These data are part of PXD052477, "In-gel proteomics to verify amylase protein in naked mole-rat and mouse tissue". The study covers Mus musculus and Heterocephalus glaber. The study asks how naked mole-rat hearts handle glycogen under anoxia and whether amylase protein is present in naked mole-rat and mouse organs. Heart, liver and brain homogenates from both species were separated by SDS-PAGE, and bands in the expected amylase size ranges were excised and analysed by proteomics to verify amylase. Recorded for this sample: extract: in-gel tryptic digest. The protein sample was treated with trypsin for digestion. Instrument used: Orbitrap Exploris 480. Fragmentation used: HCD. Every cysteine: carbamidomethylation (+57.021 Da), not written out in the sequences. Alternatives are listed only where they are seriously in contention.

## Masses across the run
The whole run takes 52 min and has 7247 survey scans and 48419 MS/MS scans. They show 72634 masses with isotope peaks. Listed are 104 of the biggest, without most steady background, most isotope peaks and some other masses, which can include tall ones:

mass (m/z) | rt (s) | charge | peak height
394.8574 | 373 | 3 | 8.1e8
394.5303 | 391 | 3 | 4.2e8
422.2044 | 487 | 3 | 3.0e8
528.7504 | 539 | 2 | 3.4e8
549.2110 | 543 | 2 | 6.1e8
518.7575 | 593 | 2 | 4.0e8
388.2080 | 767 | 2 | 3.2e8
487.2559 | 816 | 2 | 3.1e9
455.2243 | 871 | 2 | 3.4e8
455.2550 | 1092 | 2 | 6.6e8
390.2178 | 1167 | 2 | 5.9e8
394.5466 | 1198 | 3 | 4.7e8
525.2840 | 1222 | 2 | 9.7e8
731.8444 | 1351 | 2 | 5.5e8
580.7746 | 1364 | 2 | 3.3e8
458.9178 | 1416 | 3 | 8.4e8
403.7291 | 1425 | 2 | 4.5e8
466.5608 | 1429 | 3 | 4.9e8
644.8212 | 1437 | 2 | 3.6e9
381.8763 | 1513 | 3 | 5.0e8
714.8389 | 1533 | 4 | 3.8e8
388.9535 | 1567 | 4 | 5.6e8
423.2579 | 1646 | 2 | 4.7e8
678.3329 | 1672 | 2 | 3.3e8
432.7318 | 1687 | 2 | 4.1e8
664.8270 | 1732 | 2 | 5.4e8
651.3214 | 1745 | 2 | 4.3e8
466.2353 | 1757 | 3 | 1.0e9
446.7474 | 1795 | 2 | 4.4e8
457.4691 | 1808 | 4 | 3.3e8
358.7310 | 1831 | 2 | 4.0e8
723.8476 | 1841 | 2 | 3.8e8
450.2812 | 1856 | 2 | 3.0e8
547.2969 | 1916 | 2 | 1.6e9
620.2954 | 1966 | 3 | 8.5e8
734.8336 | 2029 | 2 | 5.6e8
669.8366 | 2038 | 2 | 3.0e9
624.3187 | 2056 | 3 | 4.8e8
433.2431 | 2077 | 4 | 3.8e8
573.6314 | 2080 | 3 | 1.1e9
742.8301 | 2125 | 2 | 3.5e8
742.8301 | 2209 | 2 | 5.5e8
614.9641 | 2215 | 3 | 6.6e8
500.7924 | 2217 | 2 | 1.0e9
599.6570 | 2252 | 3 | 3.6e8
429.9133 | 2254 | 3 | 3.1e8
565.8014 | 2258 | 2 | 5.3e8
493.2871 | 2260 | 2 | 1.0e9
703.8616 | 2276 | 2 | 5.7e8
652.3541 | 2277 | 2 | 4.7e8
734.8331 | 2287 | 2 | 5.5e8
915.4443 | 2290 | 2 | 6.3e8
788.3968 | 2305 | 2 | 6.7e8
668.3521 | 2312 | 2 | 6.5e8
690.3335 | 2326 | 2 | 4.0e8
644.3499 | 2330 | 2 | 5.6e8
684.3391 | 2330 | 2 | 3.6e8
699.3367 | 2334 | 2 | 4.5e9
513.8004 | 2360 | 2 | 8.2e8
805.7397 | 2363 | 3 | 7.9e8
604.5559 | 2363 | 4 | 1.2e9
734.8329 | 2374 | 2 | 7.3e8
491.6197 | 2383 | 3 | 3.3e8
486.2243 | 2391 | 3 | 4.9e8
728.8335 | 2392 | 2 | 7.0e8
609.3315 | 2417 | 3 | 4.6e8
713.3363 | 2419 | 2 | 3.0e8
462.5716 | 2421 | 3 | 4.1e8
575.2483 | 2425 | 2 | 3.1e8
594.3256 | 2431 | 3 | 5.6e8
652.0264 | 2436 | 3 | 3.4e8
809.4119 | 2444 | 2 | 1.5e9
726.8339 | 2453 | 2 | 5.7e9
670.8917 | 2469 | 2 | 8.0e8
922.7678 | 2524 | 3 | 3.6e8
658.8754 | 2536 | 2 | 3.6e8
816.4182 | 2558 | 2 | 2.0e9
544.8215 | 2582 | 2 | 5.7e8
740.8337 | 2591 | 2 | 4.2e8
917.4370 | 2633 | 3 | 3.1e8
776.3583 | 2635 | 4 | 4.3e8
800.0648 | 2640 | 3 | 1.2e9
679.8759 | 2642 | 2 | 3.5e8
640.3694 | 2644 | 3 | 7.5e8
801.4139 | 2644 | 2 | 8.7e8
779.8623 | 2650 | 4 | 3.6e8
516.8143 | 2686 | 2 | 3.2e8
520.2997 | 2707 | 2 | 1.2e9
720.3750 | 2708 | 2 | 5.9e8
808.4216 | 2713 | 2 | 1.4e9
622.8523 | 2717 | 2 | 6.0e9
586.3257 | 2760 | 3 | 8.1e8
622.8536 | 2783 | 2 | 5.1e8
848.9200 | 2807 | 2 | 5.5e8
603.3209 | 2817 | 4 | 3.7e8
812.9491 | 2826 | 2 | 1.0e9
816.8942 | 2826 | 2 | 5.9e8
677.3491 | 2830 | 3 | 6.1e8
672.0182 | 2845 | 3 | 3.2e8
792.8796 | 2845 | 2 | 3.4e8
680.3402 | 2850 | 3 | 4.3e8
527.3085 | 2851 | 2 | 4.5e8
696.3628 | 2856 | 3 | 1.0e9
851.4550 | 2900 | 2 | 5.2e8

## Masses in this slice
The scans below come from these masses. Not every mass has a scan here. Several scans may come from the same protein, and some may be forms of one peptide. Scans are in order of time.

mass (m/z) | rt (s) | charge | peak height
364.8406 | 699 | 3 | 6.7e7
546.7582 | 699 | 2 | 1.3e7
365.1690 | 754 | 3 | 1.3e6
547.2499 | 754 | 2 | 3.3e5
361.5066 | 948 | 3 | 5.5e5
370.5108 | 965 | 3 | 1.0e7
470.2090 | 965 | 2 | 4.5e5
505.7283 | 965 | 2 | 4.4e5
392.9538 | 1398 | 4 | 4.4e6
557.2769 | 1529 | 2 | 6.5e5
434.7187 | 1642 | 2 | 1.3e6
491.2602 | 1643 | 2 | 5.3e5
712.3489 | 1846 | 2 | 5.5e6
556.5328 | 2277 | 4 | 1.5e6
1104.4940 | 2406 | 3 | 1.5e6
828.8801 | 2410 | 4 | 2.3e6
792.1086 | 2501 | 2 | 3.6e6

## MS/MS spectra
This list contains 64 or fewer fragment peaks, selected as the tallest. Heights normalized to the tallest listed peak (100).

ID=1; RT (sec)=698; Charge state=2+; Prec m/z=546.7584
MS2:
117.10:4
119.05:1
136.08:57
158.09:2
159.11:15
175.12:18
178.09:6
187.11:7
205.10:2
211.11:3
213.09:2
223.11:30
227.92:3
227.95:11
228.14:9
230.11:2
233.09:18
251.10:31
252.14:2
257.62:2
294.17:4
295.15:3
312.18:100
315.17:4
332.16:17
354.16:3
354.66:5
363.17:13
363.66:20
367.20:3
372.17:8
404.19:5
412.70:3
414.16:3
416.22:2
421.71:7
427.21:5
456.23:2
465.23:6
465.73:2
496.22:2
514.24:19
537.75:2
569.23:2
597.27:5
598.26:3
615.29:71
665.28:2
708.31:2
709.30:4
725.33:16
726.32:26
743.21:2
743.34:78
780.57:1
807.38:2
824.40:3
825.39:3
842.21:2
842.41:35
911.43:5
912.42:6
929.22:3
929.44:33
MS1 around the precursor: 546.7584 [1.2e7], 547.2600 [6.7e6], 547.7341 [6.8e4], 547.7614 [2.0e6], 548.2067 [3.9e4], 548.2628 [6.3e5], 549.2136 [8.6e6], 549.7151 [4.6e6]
Candidates:
#1 YSVQTSDHR [99%]
From: Fascin (Fscn1, Q61553, Mus musculus)
Fragment assignments: 175.12 [y1], 312.18 [y2], 427.21 [y3], 514.24 [y4], 257.62 [y4++], 615.29 [y5], 743.34 [y6], 372.17 [y6++], 842.41 [y7], 421.71 [y7++], 929.44 [y8], 251.10 [b2], 158.09 [y1-NH3], 294.17 [y2-H2O], 295.15 [y2-NH3], 597.27 [y5-H2O], 598.26 [y5-NH3], 725.33 [y6-H2O], 726.32 [y6-NH3], 363.17 [y6-H2O++], 363.66 [y6-NH3++], 824.40 [y7-H2O], 825.39 [y7-NH3], 412.70 [y7-H2O++], 911.43 [y8-H2O], 912.42 [y8-NH3], 233.09 [b2-H2O], 332.16 [b3-H2O], 223.11 [a2], 537.75 [parent-H2O++], 159.11 [internal SV-CO], 187.11 [internal SV], 228.14 [internal VQ], 230.11 [internal QT], 315.17 [internal SVQ], 416.22 [internal SVQT], 136.08 [immonium Y]

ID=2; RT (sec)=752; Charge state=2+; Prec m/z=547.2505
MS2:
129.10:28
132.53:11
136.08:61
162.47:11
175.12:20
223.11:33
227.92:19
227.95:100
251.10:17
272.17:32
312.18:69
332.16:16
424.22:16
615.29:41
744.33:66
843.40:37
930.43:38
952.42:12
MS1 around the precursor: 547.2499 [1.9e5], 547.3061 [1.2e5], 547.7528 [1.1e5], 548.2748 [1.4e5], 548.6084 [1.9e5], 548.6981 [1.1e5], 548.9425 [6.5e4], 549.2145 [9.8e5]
Relative to scan 1, this peptide measures about 0.98 Da heavier. The peaks in common include scan 1's b2, y1, y2 and y5. Shifted by that mass: that scan's y6 to 744.33, y7 to 843.40, y8 to 930.43.
Candidates:
#1 YSVQ(deam)TSDHR [99%]
From: Fascin (Fscn1, Q61553, Mus musculus)
Fragment assignments: 175.12 [y1], 312.18 [y2], 615.29 [y5], 744.33 [y6], 843.40 [y7], 930.43 [y8], 251.10 [b2], 332.16 [b3-H2O], 223.11 [a2], 136.08 [immonium Y]

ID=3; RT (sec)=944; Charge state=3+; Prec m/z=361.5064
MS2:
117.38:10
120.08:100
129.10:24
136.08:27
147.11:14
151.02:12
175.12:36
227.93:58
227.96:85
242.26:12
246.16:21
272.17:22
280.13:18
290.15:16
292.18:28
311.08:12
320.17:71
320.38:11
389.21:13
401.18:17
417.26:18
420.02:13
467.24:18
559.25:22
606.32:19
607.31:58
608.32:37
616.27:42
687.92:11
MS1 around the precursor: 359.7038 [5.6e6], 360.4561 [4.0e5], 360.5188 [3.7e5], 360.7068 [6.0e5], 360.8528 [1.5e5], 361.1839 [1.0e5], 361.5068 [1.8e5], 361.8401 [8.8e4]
Candidates:
#1 RYFGGT(-h2o)EDR [60%]
#2 RYFGGTE(-h2o)DR [25%]
#3 anything else [15%]
Same sequence; the site is what is uncertain.
From: Fascin (Fscn1, Q61553, Mus musculus)
Fragment assignments, assuming the first: 175.12 [y1], 290.15 [y2], 559.25 [y5], 280.13 [y5++], 616.27 [y6], 320.17 [b2], 467.24 [b3], 401.18 [y3-H2O], 292.18 [a2], 120.08 [immonium F], 136.08 [immonium Y]

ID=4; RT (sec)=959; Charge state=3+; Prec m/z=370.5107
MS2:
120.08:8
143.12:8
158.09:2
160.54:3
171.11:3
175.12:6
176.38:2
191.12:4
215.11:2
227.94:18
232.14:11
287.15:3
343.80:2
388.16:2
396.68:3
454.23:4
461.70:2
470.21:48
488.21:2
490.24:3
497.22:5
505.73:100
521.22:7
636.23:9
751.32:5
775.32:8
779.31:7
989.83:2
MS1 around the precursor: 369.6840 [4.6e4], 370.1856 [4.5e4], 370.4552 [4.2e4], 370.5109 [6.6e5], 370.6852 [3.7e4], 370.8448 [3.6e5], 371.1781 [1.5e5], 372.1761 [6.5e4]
Candidates:
#1 VAFRDCEGR [99%]
From: Fascin (Fscn1, Q61553, Mus musculus)
Fragment assignments: 175.12 [y1], 232.14 [y2], 521.22 [y4], 396.68 [y6++], 470.21 [y7++], 505.73 [y8++], 171.11 [b2], 158.09 [y1-NH3], 215.11 [y2-NH3], 775.32 [y6-NH3], 388.16 [y6-NH3++], 461.70 [y7-NH3++], 497.22 [y8-NH3++], 143.12 [a2], 490.24 [internal AFRD], 120.08 [immonium F]

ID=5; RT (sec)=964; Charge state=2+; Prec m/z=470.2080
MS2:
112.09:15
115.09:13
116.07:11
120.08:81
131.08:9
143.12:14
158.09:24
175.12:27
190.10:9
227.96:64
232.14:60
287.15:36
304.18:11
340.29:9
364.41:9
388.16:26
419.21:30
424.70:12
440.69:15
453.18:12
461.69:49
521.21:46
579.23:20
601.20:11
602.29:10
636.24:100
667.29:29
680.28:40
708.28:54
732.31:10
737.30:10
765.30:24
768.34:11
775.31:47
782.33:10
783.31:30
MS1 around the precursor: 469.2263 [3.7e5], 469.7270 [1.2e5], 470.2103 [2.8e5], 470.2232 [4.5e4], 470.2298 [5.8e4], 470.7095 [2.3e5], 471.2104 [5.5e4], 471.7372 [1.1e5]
Compared with scan 4, this peptide measures about 170.11 Da lighter. The two peak together, so the shorter may have broken off the longer in the ion source. Recurring here: that scan's y1, y2 and y4.
Candidates:
#1 FRDCEGR [98%]
From: Fascin (Fscn1, Q61553, Mus musculus)
Fragment assignments: 175.12 [y1], 232.14 [y2], 521.21 [y4], 636.24 [y5], 304.18 [b2], 419.21 [b3], 579.23 [b4], 708.28 [b5], 765.30 [b6], 158.09 [y1-NH3], 775.31 [y6-NH3], 388.16 [y6-NH3++], 287.15 [b2-NH3], 680.28 [a5], 461.69 [parent-NH3++], 112.09 [immonium R-NH3], 120.08 [immonium F]

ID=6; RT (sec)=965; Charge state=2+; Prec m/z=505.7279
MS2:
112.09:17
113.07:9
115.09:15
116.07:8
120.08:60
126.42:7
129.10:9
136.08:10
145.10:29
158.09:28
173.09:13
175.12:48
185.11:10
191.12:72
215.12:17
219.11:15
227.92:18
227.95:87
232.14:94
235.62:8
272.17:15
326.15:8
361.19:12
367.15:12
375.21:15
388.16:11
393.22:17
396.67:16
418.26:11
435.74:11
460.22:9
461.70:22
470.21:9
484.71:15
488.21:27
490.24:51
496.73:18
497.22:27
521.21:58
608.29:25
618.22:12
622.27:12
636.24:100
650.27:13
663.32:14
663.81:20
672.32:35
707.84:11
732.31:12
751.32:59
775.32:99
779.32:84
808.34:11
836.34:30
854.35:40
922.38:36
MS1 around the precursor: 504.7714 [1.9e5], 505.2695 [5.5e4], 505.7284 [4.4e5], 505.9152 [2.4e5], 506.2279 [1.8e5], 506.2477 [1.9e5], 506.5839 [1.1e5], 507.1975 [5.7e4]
Against scan 5, this peptide measures about 71.04 Da heavier. The two peak together, so the shorter may have broken off the longer in the ion source. Shared peaks include that scan's y1, y2, y4 and y5. Shifted by that mass: scan 5's b2 to 375.21 (b3 here), b3 to 490.24 (b4 here), b4 to 650.27 (b5 here), b5 to 779.32 (b6 here), b6 to 836.34 (b7 here).
Candidates:
#1 AFRDCEGR [99%]
From: Fascin (Fscn1, Q61553, Mus musculus)
Fragment assignments: 175.12 [y1], 232.14 [y2], 361.19 [y3], 521.21 [y4], 636.24 [y5], 396.67 [y6++], 470.21 [y7++], 219.11 [b2], 375.21 [b3], 490.24 [b4], 650.27 [b5], 779.32 [b6], 836.34 [b7], 158.09 [y1-NH3], 215.12 [y2-NH3], 618.22 [y5-H2O], 775.32 [y6-NH3], 388.16 [y6-NH3++], 922.38 [y7-NH3], 461.70 [y7-NH3++], 191.12 [a2], 751.32 [a6], 496.73 [parent-H2O++], 497.22 [parent-NH3++], 112.09 [immonium R-NH3], 120.08 [immonium F]

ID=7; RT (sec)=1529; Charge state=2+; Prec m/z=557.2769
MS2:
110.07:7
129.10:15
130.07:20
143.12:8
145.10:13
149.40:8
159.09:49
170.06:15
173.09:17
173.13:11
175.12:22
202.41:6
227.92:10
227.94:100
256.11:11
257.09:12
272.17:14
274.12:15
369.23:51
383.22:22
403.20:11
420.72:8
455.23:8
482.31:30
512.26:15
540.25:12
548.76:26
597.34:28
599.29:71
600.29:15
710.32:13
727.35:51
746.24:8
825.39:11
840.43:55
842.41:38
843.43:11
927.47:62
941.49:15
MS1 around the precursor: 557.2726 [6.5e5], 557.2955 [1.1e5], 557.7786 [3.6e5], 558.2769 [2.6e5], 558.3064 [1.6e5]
Candidates:
#1 WSLQSEAHR [99%]
From: Fascin (Fscn1, Q61553, Mus musculus)
Fragment assignments: 175.12 [y1], 383.22 [y3], 512.26 [y4], 599.29 [y5], 727.35 [y6], 840.43 [y7], 420.72 [y7++], 927.47 [y8], 274.12 [b2], 710.32 [y6-NH3], 455.23 [y8-H2O++], 256.11 [b2-H2O], 548.76 [parent-NH3++], 110.07 [immonium H], 159.09 [immonium W]

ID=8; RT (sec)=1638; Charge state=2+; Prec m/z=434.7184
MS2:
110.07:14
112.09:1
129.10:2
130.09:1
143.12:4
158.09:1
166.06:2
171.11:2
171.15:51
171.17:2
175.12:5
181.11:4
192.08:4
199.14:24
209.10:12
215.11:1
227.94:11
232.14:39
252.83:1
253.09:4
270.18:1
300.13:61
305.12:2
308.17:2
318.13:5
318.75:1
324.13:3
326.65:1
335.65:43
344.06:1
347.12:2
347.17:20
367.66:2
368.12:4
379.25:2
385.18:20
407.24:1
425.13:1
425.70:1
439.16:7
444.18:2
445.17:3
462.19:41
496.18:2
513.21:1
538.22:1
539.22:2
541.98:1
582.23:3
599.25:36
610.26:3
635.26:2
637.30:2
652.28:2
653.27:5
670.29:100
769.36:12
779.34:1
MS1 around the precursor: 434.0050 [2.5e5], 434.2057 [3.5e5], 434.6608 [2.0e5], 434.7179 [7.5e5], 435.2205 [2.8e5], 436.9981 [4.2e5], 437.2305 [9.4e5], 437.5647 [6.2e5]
Candidates:
#1 VVAHDDGR [99%]
From: Fascin (Fscn1, Q61553, Mus musculus)
Fragment assignments: 175.12 [y1], 232.14 [y2], 347.17 [y3], 462.19 [y4], 599.25 [y5], 300.13 [y5++], 670.29 [y6], 335.65 [y6++], 769.36 [y7], 385.18 [y7++], 199.14 [b2], 270.18 [b3], 407.24 [b4], 637.30 [b6], 158.09 [y1-NH3], 215.11 [y2-NH3], 444.18 [y4-H2O], 445.17 [y4-NH3], 582.23 [y5-NH3], 652.28 [y6-H2O], 653.27 [y6-NH3], 326.65 [y6-H2O++], 171.15 [a2], 379.25 [a4], 143.12 [internal VA-CO], 171.11 [internal VA], 181.11 [internal AH-CO], 209.10 [internal AH], 253.09 [internal HD], 308.17 [internal VAH], 324.13 [internal AHD], 368.12 [internal HDD], 439.16 [internal AHDD], 110.07 [immonium H], 112.09 [immonium R-NH3]

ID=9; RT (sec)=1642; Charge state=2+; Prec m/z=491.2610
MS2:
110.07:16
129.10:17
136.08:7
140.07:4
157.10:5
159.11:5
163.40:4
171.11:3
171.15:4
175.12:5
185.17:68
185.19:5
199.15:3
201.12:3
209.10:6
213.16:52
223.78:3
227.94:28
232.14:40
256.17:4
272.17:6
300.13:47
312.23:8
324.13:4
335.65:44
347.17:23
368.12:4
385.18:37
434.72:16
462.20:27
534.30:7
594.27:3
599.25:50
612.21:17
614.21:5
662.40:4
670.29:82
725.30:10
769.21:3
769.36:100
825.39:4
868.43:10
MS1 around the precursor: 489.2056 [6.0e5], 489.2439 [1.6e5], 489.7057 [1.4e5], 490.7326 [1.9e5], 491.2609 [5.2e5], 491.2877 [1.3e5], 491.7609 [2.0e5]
Against scan 8, this peptide measures about 113.09 Da heavier. The two peak together, so the shorter may have broken off the longer in the ion source. The peaks in common include scan 8's y3, y4, y5, y5++, y6, y6++, y7 and y7++. Moved by the same mass: scan 8's b2 to 312.23 (b3 here).
Candidates:
#1 LVVAHDDGR [99%]
From: Fascin (Fscn1, Q61553, Mus musculus)
Fragment assignments: 175.12 [y1], 232.14 [y2], 347.17 [y3], 462.20 [y4], 599.25 [y5], 300.13 [y5++], 670.29 [y6], 335.65 [y6++], 769.36 [y7], 385.18 [y7++], 868.43 [y8], 434.72 [y8++], 213.16 [b2], 312.23 [b3], 185.17 [a2], 171.11 [internal VA], 171.15 [internal VV-CO], 199.15 [internal VV], 209.10 [internal AH], 324.13 [internal AHD], 368.12 [internal HDD], 110.07 [immonium H]

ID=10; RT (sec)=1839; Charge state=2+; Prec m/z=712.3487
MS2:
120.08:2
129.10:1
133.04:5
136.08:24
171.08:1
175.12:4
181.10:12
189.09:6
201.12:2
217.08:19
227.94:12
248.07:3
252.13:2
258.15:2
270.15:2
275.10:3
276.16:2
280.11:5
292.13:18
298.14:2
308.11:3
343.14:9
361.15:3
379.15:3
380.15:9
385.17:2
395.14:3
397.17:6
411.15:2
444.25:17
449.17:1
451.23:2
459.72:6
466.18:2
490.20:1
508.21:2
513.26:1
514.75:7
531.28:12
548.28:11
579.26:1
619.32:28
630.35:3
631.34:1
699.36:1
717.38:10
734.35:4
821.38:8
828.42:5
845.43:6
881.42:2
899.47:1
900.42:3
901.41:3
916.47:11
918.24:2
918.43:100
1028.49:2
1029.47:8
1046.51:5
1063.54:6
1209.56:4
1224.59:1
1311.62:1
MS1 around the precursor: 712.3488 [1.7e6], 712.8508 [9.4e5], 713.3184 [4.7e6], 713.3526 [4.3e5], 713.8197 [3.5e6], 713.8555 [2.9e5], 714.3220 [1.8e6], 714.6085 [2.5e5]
Candidates:
#1 LSCFAQSVSPAEK [99%]
From: Fascin (Fscn1, Q61553, Mus musculus)
Fragment assignments: 276.16 [y2], 444.25 [y4], 531.28 [y5], 630.35 [y6], 717.38 [y7], 845.43 [y8], 916.47 [y9], 1063.54 [y10], 201.12 [b2], 361.15 [b3], 579.26 [b5], 129.10 [y1-H2O], 258.15 [y2-H2O], 513.26 [y5-H2O], 699.36 [y7-H2O], 828.42 [y8-NH3], 1046.51 [y10-NH3], 343.14 [b3-H2O], 298.14 [internal PAE], 385.17 [internal SPAE], 395.14 [internal SCF], 466.18 [internal SCFA], 120.08 [immonium F], 133.04 [immonium C(cam)]

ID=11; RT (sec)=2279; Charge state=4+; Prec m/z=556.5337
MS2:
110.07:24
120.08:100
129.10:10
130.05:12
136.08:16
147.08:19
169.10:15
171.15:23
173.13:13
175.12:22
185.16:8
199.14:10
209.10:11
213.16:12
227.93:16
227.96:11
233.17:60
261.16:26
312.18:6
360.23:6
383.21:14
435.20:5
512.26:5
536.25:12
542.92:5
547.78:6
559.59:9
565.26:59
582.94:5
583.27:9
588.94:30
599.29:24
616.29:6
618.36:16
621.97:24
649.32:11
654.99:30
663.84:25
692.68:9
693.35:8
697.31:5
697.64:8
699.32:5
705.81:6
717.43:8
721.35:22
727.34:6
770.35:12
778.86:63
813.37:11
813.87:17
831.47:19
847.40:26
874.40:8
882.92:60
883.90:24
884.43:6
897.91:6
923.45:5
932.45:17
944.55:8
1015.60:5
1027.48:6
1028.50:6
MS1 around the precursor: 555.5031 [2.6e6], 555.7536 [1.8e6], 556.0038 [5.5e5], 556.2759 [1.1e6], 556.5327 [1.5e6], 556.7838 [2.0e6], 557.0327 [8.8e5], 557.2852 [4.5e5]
Relative to scan 7, the neutral mass is about 1109.57 Da heavier. Recurring here: that scan's y1, y3, y4, y5 and y6.
Candidates:
#1 FLVVAHDDGRWSLQSEAHR [99%]
From: Fascin (Fscn1, Q61553, Mus musculus)
Fragment assignments: 175.12 [y1], 312.18 [y2], 383.21 [y3], 512.26 [y4], 599.29 [y5], 727.34 [y6], 663.84 [y11++], 721.35 [y12++], 778.86 [y13++], 847.40 [y14++], 565.26 [y14+++], 882.92 [y15++], 588.94 [y15+++], 932.45 [y16++], 621.97 [y16+++], 654.99 [y17+++], 692.68 [y18+++], 261.16 [b2], 360.23 [b3], 770.35 [y13-NH3++], 874.40 [y15-NH3++], 923.45 [y16-H2O++], 233.17 [a2], 171.15 [internal VV-CO], 185.16 [internal LV-CO], 199.14 [internal VV], 209.10 [internal AH], 213.16 [internal LV], 110.07 [immonium H], 120.08 [immonium F]

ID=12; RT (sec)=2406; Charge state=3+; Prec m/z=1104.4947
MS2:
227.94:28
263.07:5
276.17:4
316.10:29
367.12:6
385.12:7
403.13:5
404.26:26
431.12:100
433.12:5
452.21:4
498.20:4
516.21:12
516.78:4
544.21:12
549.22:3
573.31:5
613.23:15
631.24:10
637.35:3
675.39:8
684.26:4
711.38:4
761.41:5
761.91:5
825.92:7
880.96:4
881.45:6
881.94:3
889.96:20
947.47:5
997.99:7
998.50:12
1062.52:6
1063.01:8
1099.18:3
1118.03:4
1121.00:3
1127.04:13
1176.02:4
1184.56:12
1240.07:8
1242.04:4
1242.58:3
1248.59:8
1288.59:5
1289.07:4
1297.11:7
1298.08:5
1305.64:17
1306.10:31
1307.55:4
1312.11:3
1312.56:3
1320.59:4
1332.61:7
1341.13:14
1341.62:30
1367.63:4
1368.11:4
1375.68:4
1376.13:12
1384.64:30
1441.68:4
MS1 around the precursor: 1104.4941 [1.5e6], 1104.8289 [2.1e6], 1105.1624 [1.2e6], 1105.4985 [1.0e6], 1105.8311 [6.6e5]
Candidates:
#1 (pyro)-QGM(ox)DLSANQDEETDQETFQLEIDRDTRK [99%]
From: Fascin (Fscn1, Q61553, Mus musculus)
Fragment assignments: 404.26 [y3], 675.39 [y5], 516.78 [y8++], 573.31 [y9++], 637.35 [y10++], 761.41 [y12++], 825.92 [y13++], 889.96 [y14++], 947.47 [y15++], 997.99 [y16++], 1062.52 [y17++], 1127.04 [y18++], 1184.56 [y19++], 1248.59 [y20++], 1341.13 [y22++], 1384.64 [y23++], 316.10 [b3], 431.12 [b4], 544.21 [b5], 631.24 [b6], 880.96 [y14-H2O++], 881.45 [y14-NH3++], 1118.03 [y18-H2O++], 1176.02 [y19-NH3++], 1240.07 [y20-NH3++], 1297.11 [y21-NH3++], 1332.61 [y22-NH3++], 1376.13 [y23-NH3++], 367.12 [b4-CH4SO], 613.23 [b6-H2O], 684.26 [b7-H2O], 403.13 [a4], 516.21 [a5], 263.07 [internal M(ox)D], 761.91 [y12++ isotope], 998.50 [y16++ isotope], 1341.62 [y22++ isotope]

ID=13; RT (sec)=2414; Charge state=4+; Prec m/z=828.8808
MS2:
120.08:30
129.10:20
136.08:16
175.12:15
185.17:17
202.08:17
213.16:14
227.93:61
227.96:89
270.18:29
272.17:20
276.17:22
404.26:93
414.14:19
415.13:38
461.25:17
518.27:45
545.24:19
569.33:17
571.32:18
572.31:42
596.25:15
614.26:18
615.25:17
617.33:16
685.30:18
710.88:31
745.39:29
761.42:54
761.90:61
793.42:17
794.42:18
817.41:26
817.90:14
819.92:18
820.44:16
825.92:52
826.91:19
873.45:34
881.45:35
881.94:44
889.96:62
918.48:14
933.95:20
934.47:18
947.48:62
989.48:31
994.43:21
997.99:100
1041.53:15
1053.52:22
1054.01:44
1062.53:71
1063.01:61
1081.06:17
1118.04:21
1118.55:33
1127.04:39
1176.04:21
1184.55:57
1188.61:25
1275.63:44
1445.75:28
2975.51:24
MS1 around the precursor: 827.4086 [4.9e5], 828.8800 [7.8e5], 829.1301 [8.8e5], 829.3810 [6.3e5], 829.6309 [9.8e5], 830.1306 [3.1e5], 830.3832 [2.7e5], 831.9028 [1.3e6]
Against scan 12, this peptide measures about 1.03 Da heavier. Recurring here: that scan's y12++, y13++, y14++, y15++, y16++, y17++, y18++ and y19++. Shifted by that mass: that scan's b5 to 545.24.
Candidates:
#1 QGMDLSANQDEETDQETFQLEIDRDTRK [90%]
From: Fascin (Fscn1, Q61553, Mus musculus)
Fragment assignments: 404.26 [y3], 710.88 [y11++], 761.42 [y12++], 825.92 [y13++], 889.96 [y14++], 947.48 [y15++], 997.99 [y16++], 1062.53 [y17++], 1127.04 [y18++], 1184.55 [y19++], 545.24 [b5], 129.10 [y1-H2O], 817.41 [y13-NH3++], 881.45 [y14-NH3++], 989.48 [y16-NH3++], 1053.52 [y17-H2O++], 1054.01 [y17-NH3++], 1118.04 [y18-H2O++], 1176.04 [y19-NH3++], 414.14 [b4-H2O], 415.13 [b4-NH3], 614.26 [b6-H2O], 615.25 [b6-NH3], 685.30 [b7-H2O], 120.08 [immonium F]
Likely also present: VIGLSSDLQQVGGASAR, 2+, precursor 829.45. Ions: 175.12 [y1], 213.16 [b2], 270.18 [b3], 461.25 [y5], 518.27 [y6], 617.33 [y7], 745.39 [y8], 873.45 [y9], 1275.63 [y13]

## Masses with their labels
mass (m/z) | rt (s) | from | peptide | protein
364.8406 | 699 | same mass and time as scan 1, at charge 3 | YSVQTSDHR | Fscn1
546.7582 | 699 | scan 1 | YSVQTSDHR | Fscn1
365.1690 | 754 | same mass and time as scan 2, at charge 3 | YSVQ(deam)TSDHR | Fscn1
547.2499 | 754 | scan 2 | YSVQ(deam)TSDHR | Fscn1
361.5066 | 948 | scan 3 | RYFGGT(-h2o)EDR (site uncertain) | Fscn1
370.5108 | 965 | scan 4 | VAFRDCEGR | Fscn1
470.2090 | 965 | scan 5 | FRDCEGR | Fscn1
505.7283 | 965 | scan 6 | AFRDCEGR | Fscn1
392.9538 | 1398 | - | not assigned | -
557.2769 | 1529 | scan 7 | WSLQSEAHR | Fscn1
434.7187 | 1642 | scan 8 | VVAHDDGR | Fscn1
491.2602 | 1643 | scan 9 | LVVAHDDGR | Fscn1
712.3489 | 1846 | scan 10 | LSCFAQSVSPAEK | Fscn1
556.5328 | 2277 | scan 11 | FLVVAHDDGRWSLQSEAHR | Fscn1
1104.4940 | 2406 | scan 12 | (pyro)-QGM(ox)DLSANQDEETDQETFQLEIDRDTRK | Fscn1
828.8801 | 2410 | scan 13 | QGMDLSANQDEETDQETFQLEIDRDTRK | Fscn1
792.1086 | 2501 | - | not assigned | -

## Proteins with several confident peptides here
- Scans 1, 2, 3, 4, 5, 6, 7, 8, 9, 10, 11, 12 and 13: 11 peptides of Fascin (Fscn1, Q61553, Mus musculus). These scans cover residues 91-131, 186-194, 221-229 and 277-304 of its 493 residues.